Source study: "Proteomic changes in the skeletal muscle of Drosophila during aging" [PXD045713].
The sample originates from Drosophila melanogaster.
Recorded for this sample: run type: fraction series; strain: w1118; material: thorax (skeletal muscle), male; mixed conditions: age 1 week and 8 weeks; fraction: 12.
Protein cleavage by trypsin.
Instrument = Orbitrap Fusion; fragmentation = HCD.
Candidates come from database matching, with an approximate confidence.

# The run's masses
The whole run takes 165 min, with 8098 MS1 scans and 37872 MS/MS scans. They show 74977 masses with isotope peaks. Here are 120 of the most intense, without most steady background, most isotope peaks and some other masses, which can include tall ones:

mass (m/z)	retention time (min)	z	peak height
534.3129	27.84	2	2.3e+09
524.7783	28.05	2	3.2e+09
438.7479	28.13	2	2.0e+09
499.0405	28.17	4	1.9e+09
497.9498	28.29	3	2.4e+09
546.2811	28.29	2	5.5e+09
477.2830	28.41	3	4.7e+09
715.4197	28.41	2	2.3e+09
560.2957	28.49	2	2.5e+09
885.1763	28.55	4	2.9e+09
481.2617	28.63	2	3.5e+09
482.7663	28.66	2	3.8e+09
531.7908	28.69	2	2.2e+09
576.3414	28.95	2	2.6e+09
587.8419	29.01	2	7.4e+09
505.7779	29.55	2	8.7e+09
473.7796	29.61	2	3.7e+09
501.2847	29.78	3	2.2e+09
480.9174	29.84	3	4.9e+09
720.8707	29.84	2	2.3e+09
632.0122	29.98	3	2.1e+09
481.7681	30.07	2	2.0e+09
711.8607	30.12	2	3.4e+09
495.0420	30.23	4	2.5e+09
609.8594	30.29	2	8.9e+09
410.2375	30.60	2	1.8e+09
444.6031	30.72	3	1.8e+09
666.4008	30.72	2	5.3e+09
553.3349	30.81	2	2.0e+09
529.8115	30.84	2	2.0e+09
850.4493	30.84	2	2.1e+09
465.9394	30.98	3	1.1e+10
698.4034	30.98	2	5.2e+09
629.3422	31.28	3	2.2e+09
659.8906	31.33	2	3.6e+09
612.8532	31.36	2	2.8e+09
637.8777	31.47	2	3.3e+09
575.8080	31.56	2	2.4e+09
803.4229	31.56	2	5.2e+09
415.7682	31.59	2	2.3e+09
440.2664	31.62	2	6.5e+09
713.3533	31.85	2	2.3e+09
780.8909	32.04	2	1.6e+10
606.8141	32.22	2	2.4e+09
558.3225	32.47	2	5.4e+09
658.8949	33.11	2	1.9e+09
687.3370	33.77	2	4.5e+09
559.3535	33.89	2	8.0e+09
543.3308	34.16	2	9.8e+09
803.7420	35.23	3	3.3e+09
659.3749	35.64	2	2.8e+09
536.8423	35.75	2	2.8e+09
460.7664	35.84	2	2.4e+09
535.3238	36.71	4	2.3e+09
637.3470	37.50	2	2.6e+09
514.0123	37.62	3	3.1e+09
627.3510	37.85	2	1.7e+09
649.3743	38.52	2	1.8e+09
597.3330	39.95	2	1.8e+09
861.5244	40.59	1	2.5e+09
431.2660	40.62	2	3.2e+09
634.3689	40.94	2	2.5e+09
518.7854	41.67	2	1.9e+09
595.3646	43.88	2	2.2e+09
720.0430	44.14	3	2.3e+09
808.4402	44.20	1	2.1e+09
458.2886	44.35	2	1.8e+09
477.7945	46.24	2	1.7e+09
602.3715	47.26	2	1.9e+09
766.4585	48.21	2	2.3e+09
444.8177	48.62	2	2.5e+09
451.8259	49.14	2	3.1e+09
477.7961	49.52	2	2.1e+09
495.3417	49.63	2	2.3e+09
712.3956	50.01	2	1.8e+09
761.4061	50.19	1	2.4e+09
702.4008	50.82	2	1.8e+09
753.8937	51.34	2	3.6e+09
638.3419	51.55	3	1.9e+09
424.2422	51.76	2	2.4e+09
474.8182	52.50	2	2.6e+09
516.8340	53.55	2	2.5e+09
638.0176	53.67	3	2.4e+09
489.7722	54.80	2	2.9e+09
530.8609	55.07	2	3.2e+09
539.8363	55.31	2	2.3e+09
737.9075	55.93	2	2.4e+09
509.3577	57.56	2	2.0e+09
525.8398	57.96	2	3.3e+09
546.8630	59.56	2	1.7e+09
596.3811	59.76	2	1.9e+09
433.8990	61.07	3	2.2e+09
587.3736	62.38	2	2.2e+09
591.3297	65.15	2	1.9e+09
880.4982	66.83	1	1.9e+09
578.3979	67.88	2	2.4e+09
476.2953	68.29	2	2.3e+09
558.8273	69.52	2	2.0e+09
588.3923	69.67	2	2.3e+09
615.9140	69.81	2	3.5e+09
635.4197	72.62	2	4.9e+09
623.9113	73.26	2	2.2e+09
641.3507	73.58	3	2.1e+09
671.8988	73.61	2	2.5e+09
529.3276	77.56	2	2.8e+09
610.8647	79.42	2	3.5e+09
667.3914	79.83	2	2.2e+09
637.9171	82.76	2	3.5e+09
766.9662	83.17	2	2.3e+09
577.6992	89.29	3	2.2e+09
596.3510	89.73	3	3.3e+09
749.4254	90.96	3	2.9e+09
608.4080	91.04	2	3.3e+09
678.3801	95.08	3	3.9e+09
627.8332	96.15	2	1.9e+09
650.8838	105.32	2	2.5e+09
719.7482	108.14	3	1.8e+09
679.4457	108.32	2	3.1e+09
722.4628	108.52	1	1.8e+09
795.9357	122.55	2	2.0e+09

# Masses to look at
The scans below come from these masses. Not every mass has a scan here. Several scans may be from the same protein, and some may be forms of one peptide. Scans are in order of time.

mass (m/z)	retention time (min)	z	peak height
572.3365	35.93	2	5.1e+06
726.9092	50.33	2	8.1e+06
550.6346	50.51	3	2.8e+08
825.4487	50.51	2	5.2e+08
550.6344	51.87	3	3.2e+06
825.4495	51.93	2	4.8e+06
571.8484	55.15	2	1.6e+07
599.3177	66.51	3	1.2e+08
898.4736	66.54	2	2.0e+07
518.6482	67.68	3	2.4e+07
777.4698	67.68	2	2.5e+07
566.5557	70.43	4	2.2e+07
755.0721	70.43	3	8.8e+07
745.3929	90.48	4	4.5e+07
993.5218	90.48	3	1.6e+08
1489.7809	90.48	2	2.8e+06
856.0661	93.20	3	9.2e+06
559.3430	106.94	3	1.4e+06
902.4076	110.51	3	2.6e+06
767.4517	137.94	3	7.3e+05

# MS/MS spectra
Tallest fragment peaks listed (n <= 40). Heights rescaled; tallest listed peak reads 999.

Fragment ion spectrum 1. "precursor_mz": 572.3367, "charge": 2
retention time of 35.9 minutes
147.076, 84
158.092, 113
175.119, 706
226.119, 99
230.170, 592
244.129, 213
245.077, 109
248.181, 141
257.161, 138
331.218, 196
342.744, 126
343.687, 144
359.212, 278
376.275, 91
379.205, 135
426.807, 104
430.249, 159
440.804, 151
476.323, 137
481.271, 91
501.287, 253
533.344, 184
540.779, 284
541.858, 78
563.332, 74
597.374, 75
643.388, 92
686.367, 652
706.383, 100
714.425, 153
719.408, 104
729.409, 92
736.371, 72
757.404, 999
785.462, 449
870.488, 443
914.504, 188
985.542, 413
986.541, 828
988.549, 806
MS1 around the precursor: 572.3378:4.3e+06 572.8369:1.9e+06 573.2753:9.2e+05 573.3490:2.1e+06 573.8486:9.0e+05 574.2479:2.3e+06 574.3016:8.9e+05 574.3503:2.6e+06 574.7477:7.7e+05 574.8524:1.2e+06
Labelled peaks:
ion	m/z
y1-NH3	158.09
y1	175.12
whole tag	230.17
y2-NH3	257.16
a1	331.22
b1	359.21
b2	430.25
b3	501.29
precursor-H2O^2	563.33
y6	643.39
b5	686.37
y7	714.43
a6	729.41
b6	757.40
y8	785.46
b7	870.49
Ranking:
#1 (tmt)-EAAANALVR - 99%
Protein: FI04032p (CG12581-RA, B8A3W3)

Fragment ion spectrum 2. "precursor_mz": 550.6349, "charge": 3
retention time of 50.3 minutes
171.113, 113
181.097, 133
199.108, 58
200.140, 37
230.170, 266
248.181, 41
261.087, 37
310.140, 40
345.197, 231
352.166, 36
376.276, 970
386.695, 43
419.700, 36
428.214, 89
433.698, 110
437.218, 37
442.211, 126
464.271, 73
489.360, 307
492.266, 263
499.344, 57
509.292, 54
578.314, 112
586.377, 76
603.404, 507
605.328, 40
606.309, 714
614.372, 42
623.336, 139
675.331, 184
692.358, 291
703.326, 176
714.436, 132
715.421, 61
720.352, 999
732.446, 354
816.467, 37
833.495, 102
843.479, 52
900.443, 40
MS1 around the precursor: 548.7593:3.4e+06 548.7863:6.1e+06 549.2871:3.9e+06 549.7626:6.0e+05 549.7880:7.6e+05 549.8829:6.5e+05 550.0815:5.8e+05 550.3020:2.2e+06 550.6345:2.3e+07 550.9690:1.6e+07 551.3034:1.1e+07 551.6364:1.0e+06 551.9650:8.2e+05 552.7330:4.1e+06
Labelled peaks:
ion	m/z
int. PT-CO	171.11
int. PT-H2O	181.10
int. PT	199.11
whole tag	230.17
b1	345.20
y1	376.28
a2	464.27
y2	489.36
b2	492.27
a3	578.31
y3-NH3	586.38
y3	603.40
b3	606.31
a4	692.36
b4-NH3	703.33
y4-H2O	714.44
y4-NH3	715.42
b4	720.35
y4	732.45
y5-NH3	816.47
y5	833.50
b6-H2O	900.44
Ranking:
#1 (tmt)-DFNNPTENIK(tmt) - 99%
Protein: General odorant-binding protein 56a (Obp56a, Q9V8Y2)

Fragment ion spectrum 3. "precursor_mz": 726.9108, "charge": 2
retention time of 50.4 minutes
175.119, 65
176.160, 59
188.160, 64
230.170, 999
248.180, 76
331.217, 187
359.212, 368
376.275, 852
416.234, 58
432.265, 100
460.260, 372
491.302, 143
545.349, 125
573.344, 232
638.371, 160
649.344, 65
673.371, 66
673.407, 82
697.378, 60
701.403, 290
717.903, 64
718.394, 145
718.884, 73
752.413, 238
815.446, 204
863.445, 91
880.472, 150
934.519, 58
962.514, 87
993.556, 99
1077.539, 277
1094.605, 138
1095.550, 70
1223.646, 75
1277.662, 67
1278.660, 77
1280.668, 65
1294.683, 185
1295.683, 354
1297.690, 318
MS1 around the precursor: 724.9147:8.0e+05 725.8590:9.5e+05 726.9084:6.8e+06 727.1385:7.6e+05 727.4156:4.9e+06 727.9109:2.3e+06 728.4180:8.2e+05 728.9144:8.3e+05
Labelled peaks:
ion	m/z
whole tag	230.17
a1	331.22
b1	359.21
y1	376.28
a2	432.27
b2	460.26
y2	491.30
a3	545.35
b3	573.34
y3	638.37
a4	673.41
b4	701.40
precursor-H2O^2	717.90
precursor-NH3^2	718.39
y4	752.41
b5	815.45
y5-NH3	863.45
y5	880.47
a6	934.52
b6	962.51
y6	993.56
b7	1077.54
y7	1094.61
Ranking:
#1 (tmt)-ETLQNFDK(tmt) - 99%
Protein: Pinstripe, isoform A (pns, Q9W0E1)

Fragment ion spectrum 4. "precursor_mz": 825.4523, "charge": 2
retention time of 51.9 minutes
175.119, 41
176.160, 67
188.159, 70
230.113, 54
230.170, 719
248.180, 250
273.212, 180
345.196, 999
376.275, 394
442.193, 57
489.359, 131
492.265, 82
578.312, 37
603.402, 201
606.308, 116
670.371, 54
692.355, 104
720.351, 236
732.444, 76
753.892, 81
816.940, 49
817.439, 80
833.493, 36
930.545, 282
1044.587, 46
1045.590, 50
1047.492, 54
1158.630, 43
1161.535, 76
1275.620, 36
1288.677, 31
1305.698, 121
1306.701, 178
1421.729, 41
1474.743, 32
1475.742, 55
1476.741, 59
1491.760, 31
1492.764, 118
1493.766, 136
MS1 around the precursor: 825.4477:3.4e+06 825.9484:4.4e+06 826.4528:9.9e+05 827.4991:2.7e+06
The same neutral mass as scan 2, in a different charge state, but 2 min later. Recurring here: scan 2's b2, b3, b4, y1, y2, y3, y4 and y5.
Labelled peaks:
ion	m/z
whole tag	230.17
b1	345.20
y1	376.28
int. NPTE	442.19
y2	489.36
b2	492.27
a3	578.31
y3	603.40
b3	606.31
a4	692.36
b4	720.35
y4	732.44
precursor-NH3^2	816.94
precursor-NH3^2 iso1	817.44
y5	833.49
y6	930.55
y7	1044.59
y7 iso1	1045.59
b7	1047.49
y8	1158.63
b8	1161.54
y9-NH3	1288.68
y9	1305.70
y9 iso1	1306.70
Ranking:
#1 (tmt)-DFNNPTENIK(tmt) - 99%
Protein: General odorant-binding protein 56a (Obp56a, Q9V8Y2)

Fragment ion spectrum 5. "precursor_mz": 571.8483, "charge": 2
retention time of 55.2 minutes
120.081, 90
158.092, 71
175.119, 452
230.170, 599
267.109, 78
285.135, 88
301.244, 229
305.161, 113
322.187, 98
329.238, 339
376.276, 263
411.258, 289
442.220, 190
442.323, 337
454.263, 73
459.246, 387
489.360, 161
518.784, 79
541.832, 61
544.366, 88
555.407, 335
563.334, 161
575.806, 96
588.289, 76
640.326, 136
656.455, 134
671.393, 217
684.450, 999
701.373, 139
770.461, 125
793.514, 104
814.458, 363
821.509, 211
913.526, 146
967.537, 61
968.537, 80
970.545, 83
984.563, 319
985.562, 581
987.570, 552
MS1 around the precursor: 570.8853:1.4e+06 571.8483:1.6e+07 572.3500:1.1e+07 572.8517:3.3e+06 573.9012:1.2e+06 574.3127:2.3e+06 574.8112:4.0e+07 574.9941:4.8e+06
Labelled peaks:
ion	m/z
F immonium	120.08
y1-NH3	158.09
y1	175.12
whole tag	230.17
int. EH	267.11
int. HF	285.14
a1	301.24
y2-NH3	305.16
y2	322.19
b1	329.24
b5^2	411.26
y3-NH3	442.22
b2	442.32
y3	459.25
b3	555.41
precursor-NH3^2	563.33
y4	588.29
a4	656.46
b4	684.45
y5	701.37
a5	793.51
y6	814.46
b5	821.51
Ranking:
#1 (tmt)-VLLEHFR - 99%
Protein: Endoplasmic reticulum lectin 1 (Dmel\CG6766, Q9VKC7)

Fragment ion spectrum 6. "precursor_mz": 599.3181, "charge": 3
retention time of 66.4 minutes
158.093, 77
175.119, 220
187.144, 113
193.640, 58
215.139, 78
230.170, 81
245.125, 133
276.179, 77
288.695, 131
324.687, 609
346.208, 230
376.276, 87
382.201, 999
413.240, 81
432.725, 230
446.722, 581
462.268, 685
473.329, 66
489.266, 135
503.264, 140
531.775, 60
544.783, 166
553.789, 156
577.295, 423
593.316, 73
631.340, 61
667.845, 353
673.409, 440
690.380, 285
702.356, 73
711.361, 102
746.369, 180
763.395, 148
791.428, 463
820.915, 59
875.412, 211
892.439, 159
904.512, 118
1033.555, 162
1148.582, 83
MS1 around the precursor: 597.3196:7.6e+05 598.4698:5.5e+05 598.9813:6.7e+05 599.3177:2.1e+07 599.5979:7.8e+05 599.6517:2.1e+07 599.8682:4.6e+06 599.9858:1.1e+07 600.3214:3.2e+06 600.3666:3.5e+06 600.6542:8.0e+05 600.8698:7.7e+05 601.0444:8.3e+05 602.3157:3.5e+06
Labelled peaks:
ion	m/z
y1-NH3	158.09
y1	175.12
int. IT-CO	187.14
b1^2	193.64
int. IT	215.14
whole tag	230.17
y2-NH3	245.13
b3^2	324.69
b4^2	382.20
b5^2	446.72
y4	462.27
b6^2	503.26
b7-H2O^2	544.78
b7^2	553.79
y5	577.30
precursor-H2O^3	593.32
b3-NH3	631.34
b9^2	667.85
y6	690.38
b10-H2O^2	702.36
b10^2	711.36
b4-NH3	746.37
b4	763.40
y7	791.43
b5-NH3	875.41
b5	892.44
y8	904.51
y9	1033.56
y10	1148.58
Ranking:
#1 (tmt)-RFDDEITLDSLSR - 99%
Protein: Mitochondrial proton/calcium exchanger protein (Letm1, P91927)

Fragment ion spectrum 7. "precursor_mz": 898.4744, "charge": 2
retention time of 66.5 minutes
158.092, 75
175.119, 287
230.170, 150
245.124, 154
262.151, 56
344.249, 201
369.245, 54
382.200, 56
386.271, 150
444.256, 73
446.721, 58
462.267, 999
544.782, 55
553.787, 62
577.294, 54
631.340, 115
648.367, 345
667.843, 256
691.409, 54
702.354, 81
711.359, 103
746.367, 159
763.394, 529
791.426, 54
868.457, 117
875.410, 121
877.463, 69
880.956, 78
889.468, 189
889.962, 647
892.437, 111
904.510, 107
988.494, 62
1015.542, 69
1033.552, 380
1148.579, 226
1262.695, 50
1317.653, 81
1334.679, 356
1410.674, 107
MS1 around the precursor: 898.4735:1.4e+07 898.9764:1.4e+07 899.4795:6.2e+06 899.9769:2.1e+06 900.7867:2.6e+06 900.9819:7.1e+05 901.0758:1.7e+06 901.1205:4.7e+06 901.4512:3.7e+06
Same neutral mass as scan 6, in a different charge state and at about the same time. Recurring here: scan 6's b10^2, y1, y4, y5, y7, y8, y9 and y10.
Labelled peaks:
ion	m/z
y1-NH3	158.09
y1	175.12
whole tag	230.17
y2-NH3	245.12
y2	262.15
b1	386.27
y4-H2O	444.26
y4	462.27
b7-H2O^2	544.78
b7^2	553.79
y5	577.29
b3-NH3	631.34
b3	648.37
b9^2	667.84
b10-H2O^2	702.35
b10^2	711.36
b4-NH3	746.37
b4	763.39
y7	791.43
b5-NH3	875.41
precursor-H2O^2	889.47
precursor-NH3^2	889.96
b5	892.44
y8	904.51
b6-NH3	988.49
y9-H2O	1015.54
y9	1033.55
y10	1148.58
b9-NH3	1317.65
b9	1334.68
y12	1410.67
Ranking:
#1 (tmt)-RFDDEITLDSLSR - 99%
Protein: Mitochondrial proton/calcium exchanger protein (Letm1, P91927)

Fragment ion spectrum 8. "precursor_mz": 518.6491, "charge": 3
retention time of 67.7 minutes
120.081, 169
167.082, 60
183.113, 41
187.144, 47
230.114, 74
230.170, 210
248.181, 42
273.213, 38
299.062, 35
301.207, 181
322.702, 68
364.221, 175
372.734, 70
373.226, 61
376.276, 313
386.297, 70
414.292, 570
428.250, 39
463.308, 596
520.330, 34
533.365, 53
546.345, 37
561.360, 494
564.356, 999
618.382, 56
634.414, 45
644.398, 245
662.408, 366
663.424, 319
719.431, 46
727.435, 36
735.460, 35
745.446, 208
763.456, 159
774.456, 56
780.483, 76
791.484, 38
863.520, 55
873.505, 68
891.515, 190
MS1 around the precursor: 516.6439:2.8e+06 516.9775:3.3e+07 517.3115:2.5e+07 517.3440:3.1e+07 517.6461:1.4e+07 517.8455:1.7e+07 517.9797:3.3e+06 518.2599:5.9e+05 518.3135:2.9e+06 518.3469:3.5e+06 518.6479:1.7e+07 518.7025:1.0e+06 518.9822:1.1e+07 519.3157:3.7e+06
Labelled peaks:
ion	m/z
F immonium	120.08
int. TQ	230.11
whole tag	230.17
a1	273.21
b1	301.21
y1	376.28
a2	386.30
b2	414.29
y2	463.31
a3	533.37
y3-H2O	546.35
b3	561.36
y3	564.36
a4	634.41
b4-H2O	644.40
b4	662.41
y4	663.42
a5	735.46
b5-H2O	745.45
b5	763.46
y5-NH3	774.46
y5	791.48
a6	863.52
b6-H2O	873.51
b6	891.52
Ranking:
#1 (tmt)-AIFTTQVTSK(tmt) - 99%
Protein: ER membrane protein complex subunit 4 (EMC4, Q9VNQ3)

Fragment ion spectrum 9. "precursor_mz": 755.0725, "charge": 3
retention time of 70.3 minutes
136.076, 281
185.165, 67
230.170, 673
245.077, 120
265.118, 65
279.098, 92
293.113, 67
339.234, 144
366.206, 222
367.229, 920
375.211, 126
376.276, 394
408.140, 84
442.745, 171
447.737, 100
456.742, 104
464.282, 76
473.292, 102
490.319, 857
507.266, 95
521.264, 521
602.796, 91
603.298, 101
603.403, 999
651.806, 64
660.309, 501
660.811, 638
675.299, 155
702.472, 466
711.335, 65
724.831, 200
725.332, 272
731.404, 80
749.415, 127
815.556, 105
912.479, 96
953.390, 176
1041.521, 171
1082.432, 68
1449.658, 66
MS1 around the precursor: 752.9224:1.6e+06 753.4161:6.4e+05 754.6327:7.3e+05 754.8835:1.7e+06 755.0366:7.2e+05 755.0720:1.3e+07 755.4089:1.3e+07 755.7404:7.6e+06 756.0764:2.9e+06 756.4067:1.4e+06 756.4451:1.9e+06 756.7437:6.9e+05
Labelled peaks:
ion	m/z
Y immonium	136.08
whole tag	230.17
int. DE	245.08
int. TY	265.12
int. YD	279.10
int. YE	293.11
a1	339.23
b5-H2O^2	366.21
b1	367.23
b5^2	375.21
y1	376.28
int. EYD	408.14
b6-H2O^2	447.74
b6^2	456.74
b2	464.28
y2-NH3	473.29
y2	490.32
b7^2	521.26
b8^2	602.80
b8^2 iso1	603.30
y3	603.40
b9^2	660.31
b9^2 iso1	660.81
int. PPSTYE	675.30
y4	702.47
b10^2	724.83
b10^2 iso1	725.33
b5-H2O	731.40
b5	749.42
y5	815.56
b6	912.48
b7	1041.52
Ranking:
#1 (tmt)-HPPSTYEYDELVLNK(tmt) - 99%
Protein: Phosphatidylserine decarboxylase proenzyme, mitochondrial (CG5991-RB, C6TPB6)

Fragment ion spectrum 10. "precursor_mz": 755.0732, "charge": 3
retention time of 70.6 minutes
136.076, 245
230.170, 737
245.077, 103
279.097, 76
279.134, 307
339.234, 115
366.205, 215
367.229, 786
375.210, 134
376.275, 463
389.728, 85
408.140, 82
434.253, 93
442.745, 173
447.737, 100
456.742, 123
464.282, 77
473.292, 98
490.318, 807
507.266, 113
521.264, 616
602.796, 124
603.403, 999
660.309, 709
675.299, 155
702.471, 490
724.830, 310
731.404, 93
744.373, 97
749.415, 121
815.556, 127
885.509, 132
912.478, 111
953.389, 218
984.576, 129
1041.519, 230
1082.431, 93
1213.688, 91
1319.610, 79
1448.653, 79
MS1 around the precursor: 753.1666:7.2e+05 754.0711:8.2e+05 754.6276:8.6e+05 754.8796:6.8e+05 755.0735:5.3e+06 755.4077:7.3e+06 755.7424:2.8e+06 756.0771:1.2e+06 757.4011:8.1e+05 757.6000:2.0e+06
Same precursor as scan 9 and at about the same time. Recurring here: scan 9's b8^2, b9^2, b10^2, y1, y2, y3, y4 and y5.
Labelled peaks:
ion	m/z
Y immonium	136.08
whole tag	230.17
int. DE	245.08
int. YD	279.10
a1	339.23
b5-H2O^2	366.21
b1	367.23
b5^2	375.21
y1	376.28
int. EYD	408.14
b6-H2O^2	447.74
b6^2	456.74
b2	464.28
y2-NH3	473.29
y2	490.32
b7^2	521.26
b8^2	602.80
y3	603.40
b9^2	660.31
int. PPSTYE	675.30
y4	702.47
b10^2	724.83
b5-H2O	731.40
b5	749.42
y5	815.56
b6	912.48
b7	1041.52
b9	1319.61
b10	1448.65
Ranking:
#1 (tmt)-HPPSTYEYDELVLNK(tmt) - 99%
Protein: Phosphatidylserine decarboxylase proenzyme, mitochondrial (CG5991-RB, C6TPB6)

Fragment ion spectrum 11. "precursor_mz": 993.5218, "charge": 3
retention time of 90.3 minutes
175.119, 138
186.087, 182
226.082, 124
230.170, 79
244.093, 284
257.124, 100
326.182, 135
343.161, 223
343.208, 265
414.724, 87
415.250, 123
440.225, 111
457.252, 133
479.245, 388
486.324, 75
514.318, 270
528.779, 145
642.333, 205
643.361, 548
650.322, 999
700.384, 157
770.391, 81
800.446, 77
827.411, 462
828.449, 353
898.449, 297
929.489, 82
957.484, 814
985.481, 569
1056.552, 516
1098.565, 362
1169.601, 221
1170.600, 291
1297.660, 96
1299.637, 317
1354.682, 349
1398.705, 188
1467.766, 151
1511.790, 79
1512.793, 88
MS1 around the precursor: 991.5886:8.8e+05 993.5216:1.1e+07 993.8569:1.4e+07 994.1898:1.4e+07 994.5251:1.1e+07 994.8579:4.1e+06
Labelled peaks:
ion	m/z
y1	175.12
int. GQ	186.09
int. NE-H2O	226.08
whole tag	230.17
int. NE	244.09
int. GQA	257.12
y3-NH3	326.18
int. NVE	343.16
y3	343.21
b2	415.25
y4-NH3	440.23
y4	457.25
a3	486.32
b3	514.32
y6	642.33
b4	643.36
b5	700.38
y7	770.39
a6	800.45
y8	827.41
b6	828.45
y9	898.45
a7	929.49
b7	957.48
y10	985.48
b8	1056.55
y11	1098.57
y12	1169.60
b9	1170.60
y13	1297.66
b10	1299.64
y14	1354.68
b11	1398.71
y15	1467.77
b12	1511.79
b12 iso1	1512.79
Ranking:
#1 (tmt)-ANVEGQEVNEVILGQALSAGQGQNPAR - 99%
Protein: FI23938p1 (CG9149-RA, T1W0I3)

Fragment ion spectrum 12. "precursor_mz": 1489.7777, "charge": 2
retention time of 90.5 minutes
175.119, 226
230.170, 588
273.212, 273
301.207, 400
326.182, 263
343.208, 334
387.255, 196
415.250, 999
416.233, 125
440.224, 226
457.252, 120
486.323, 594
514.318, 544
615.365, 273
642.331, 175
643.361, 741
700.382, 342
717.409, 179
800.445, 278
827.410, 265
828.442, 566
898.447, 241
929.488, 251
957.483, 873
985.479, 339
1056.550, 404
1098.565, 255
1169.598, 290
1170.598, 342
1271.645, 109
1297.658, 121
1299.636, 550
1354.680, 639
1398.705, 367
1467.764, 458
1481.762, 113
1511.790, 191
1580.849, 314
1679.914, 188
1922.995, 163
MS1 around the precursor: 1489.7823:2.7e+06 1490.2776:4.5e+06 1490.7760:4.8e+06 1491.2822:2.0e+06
The same neutral mass as scan 11, in a different charge state and at about the same time. Recurring here: scan 11's y8, y9, y10, y11, y12, y13, y14 and y15.
Labelled peaks:
ion	m/z
y1	175.12
whole tag	230.17
a1	273.21
b1	301.21
y3-NH3	326.18
y3	343.21
a2	387.26
b2	415.25
y4-NH3	440.22
y4	457.25
a3	486.32
b3	514.32
a4	615.37
y6	642.33
b4	643.36
b5	700.38
a6	800.45
y8	827.41
b6	828.44
y9	898.45
a7	929.49
b7	957.48
y10	985.48
b8	1056.55
y11	1098.57
y12	1169.60
b9	1170.60
a10	1271.65
y13	1297.66
b10	1299.64
y14	1354.68
b11	1398.71
y15	1467.76
b12	1511.79
y16	1580.85
y17	1679.91
y19	1923.00
Ranking:
#1 (tmt)-ANVEGQEVNEVILGQALSAGQGQNPAR - 99%
Protein: FI23938p1 (CG9149-RA, T1W0I3)

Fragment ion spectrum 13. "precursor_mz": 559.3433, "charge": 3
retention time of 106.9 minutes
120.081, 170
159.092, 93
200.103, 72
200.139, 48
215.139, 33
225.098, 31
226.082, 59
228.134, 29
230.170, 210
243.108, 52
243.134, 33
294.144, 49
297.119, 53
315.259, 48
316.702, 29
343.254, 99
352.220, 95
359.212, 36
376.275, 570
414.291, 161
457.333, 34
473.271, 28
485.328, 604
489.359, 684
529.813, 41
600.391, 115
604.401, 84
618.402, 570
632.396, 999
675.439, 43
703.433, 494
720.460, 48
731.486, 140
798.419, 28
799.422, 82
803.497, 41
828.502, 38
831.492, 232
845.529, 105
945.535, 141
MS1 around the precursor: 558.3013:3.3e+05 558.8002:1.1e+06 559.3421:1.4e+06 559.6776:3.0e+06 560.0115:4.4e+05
Labelled peaks:
ion	m/z
F immonium	120.08
int. AQ	200.10
int. NL-CO	200.14
int. LE-CO	215.14
int. NL	228.13
whole tag	230.17
int. QN	243.11
int. LE	243.13
a1	315.26
b1	343.25
y1	376.28
b2	414.29
a3	457.33
b3	485.33
y2	489.36
y3-H2O	600.39
a4	604.40
y3	618.40
b4	632.40
a5	675.44
b5	703.43
y4	731.49
a6	803.50
y5-NH3	828.50
b6	831.49
y5	845.53
b7	945.54
Ranking:
#1 (tmt)-IAAFAQNLELK(tmt) - 99%
Protein: Cap-specific mRNA (nucleoside-2'-O-)-methyltransferase 1 (Cmtr1, Q9W4N2)

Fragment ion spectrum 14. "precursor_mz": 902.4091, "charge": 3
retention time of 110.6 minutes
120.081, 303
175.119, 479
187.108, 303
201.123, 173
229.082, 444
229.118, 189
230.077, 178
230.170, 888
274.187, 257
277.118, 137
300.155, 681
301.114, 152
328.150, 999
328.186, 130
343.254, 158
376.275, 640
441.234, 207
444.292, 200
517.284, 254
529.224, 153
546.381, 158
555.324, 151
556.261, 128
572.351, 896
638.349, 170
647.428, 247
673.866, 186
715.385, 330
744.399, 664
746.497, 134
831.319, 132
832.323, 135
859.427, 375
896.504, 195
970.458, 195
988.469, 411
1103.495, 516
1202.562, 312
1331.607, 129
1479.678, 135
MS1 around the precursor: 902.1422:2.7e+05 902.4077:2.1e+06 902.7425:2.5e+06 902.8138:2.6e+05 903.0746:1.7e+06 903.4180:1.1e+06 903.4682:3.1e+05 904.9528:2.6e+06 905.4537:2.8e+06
Labelled peaks:
ion	m/z
F immonium	120.08
y1	175.12
int. LD-CO	201.12
b2	229.08
int. LD	229.12
int. DN	230.08
y2	274.19
int. EF	277.12
a3	300.16
int. DNA	301.11
b3	328.15
int. DVL	328.19
b4	441.23
y4	444.29
y5-NH3	555.32
b5	556.26
y5	572.35
y7	744.40
y8	859.43
y9-H2O	970.46
y9	988.47
y10	1103.50
y11	1202.56
y12	1331.61
Ranking:
#1 (ac)-ADVLDIDNAEEFEVDEDGDQGIVR - 99%
Protein: RNA-binding protein 8A (tsu, Q9V535)

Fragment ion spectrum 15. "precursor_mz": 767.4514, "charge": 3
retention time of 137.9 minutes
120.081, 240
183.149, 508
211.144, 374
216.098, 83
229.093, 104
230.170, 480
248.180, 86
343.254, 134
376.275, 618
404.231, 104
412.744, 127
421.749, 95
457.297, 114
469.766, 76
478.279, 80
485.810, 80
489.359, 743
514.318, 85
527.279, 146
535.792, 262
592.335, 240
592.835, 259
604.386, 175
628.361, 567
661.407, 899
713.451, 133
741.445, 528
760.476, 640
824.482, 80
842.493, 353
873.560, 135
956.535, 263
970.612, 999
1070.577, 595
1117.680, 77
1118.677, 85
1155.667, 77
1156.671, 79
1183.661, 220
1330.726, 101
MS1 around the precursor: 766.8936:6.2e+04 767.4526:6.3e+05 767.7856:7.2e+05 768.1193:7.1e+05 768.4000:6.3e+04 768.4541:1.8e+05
Labelled peaks:
ion	m/z
F immonium	120.08
int. PI-CO	183.15
int. PI	211.14
int. TN	216.10
int. NN	229.09
whole tag	230.17
b1	343.25
y1	376.28
b2	457.30
y7^2	485.81
y2	489.36
b3	514.32
y3	604.39
b4	628.36
y4	661.41
a5	713.45
b5	741.45
y5	760.48
b6-H2O	824.48
b6	842.49
y6	873.56
b7	956.54
y7	970.61
b8	1070.58
y8	1117.68
y8 iso1	1118.68
a9	1155.67
a9 iso1	1156.67
b9	1183.66
b10	1330.73
Ranking:
#1 (tmt)-LNGNLTNNLFPIVGDLK(tmt) - 99%
Protein: Unc-13, isoform E (unc-13, H9XVP2)

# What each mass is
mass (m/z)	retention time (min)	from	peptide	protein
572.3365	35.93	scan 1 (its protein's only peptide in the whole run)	(tmt)-EAAANALVR	FI04032p (B8A3W3) (rests on one peptide)
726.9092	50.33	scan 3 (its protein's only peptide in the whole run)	(tmt)-ETLQNFDK(tmt)	pns (rests on one peptide)
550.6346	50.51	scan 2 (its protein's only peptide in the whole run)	(tmt)-DFNNPTENIK(tmt)	Obp56a (rests on one peptide)
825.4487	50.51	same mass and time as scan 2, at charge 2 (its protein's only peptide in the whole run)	(tmt)-DFNNPTENIK(tmt)	Obp56a (rests on one peptide)
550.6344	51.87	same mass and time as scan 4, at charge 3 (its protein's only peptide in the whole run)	(tmt)-DFNNPTENIK(tmt)	Obp56a (rests on one peptide)
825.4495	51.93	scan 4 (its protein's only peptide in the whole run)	(tmt)-DFNNPTENIK(tmt)	Obp56a (rests on one peptide)
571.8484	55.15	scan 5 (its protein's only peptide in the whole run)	(tmt)-VLLEHFR	Endoplasmic reticulum lectin 1 (Q9VKC7) (rests on one peptide)
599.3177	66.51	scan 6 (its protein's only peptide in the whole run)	(tmt)-RFDDEITLDSLSR	Letm1 (rests on one peptide)
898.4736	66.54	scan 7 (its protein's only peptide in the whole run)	(tmt)-RFDDEITLDSLSR	Letm1 (rests on one peptide)
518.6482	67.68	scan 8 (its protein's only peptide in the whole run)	(tmt)-AIFTTQVTSK(tmt)	EMC4 (rests on one peptide)
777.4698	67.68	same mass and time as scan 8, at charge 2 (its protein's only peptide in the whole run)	(tmt)-AIFTTQVTSK(tmt)	EMC4 (rests on one peptide)
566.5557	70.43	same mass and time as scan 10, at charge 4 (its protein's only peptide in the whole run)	(tmt)-HPPSTYEYDELVLNK(tmt)	Phosphatidylserine decarboxylase proenzyme, mitochondrial (C6TPB6) (rests on one peptide)
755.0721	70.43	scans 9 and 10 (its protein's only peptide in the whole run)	(tmt)-HPPSTYEYDELVLNK(tmt)	Phosphatidylserine decarboxylase proenzyme, mitochondrial (C6TPB6) (rests on one peptide)
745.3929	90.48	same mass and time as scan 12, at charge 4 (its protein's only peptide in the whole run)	(tmt)-ANVEGQEVNEVILGQALSAGQGQNPAR	FI23938p1 (T1W0I3) (rests on one peptide)
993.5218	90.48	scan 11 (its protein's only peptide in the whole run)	(tmt)-ANVEGQEVNEVILGQALSAGQGQNPAR	FI23938p1 (T1W0I3) (rests on one peptide)
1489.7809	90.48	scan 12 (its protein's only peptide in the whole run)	(tmt)-ANVEGQEVNEVILGQALSAGQGQNPAR	FI23938p1 (T1W0I3) (rests on one peptide)
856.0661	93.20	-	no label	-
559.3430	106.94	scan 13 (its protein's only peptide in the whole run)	(tmt)-IAAFAQNLELK(tmt)	Cmtr1 (rests on one peptide)
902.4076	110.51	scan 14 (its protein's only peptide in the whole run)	(ac)-ADVLDIDNAEEFEVDEDGDQGIVR	tsu (rests on one peptide)
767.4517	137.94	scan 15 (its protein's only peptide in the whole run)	(tmt)-LNGNLTNNLFPIVGDLK(tmt)	unc-13 (rests on one peptide)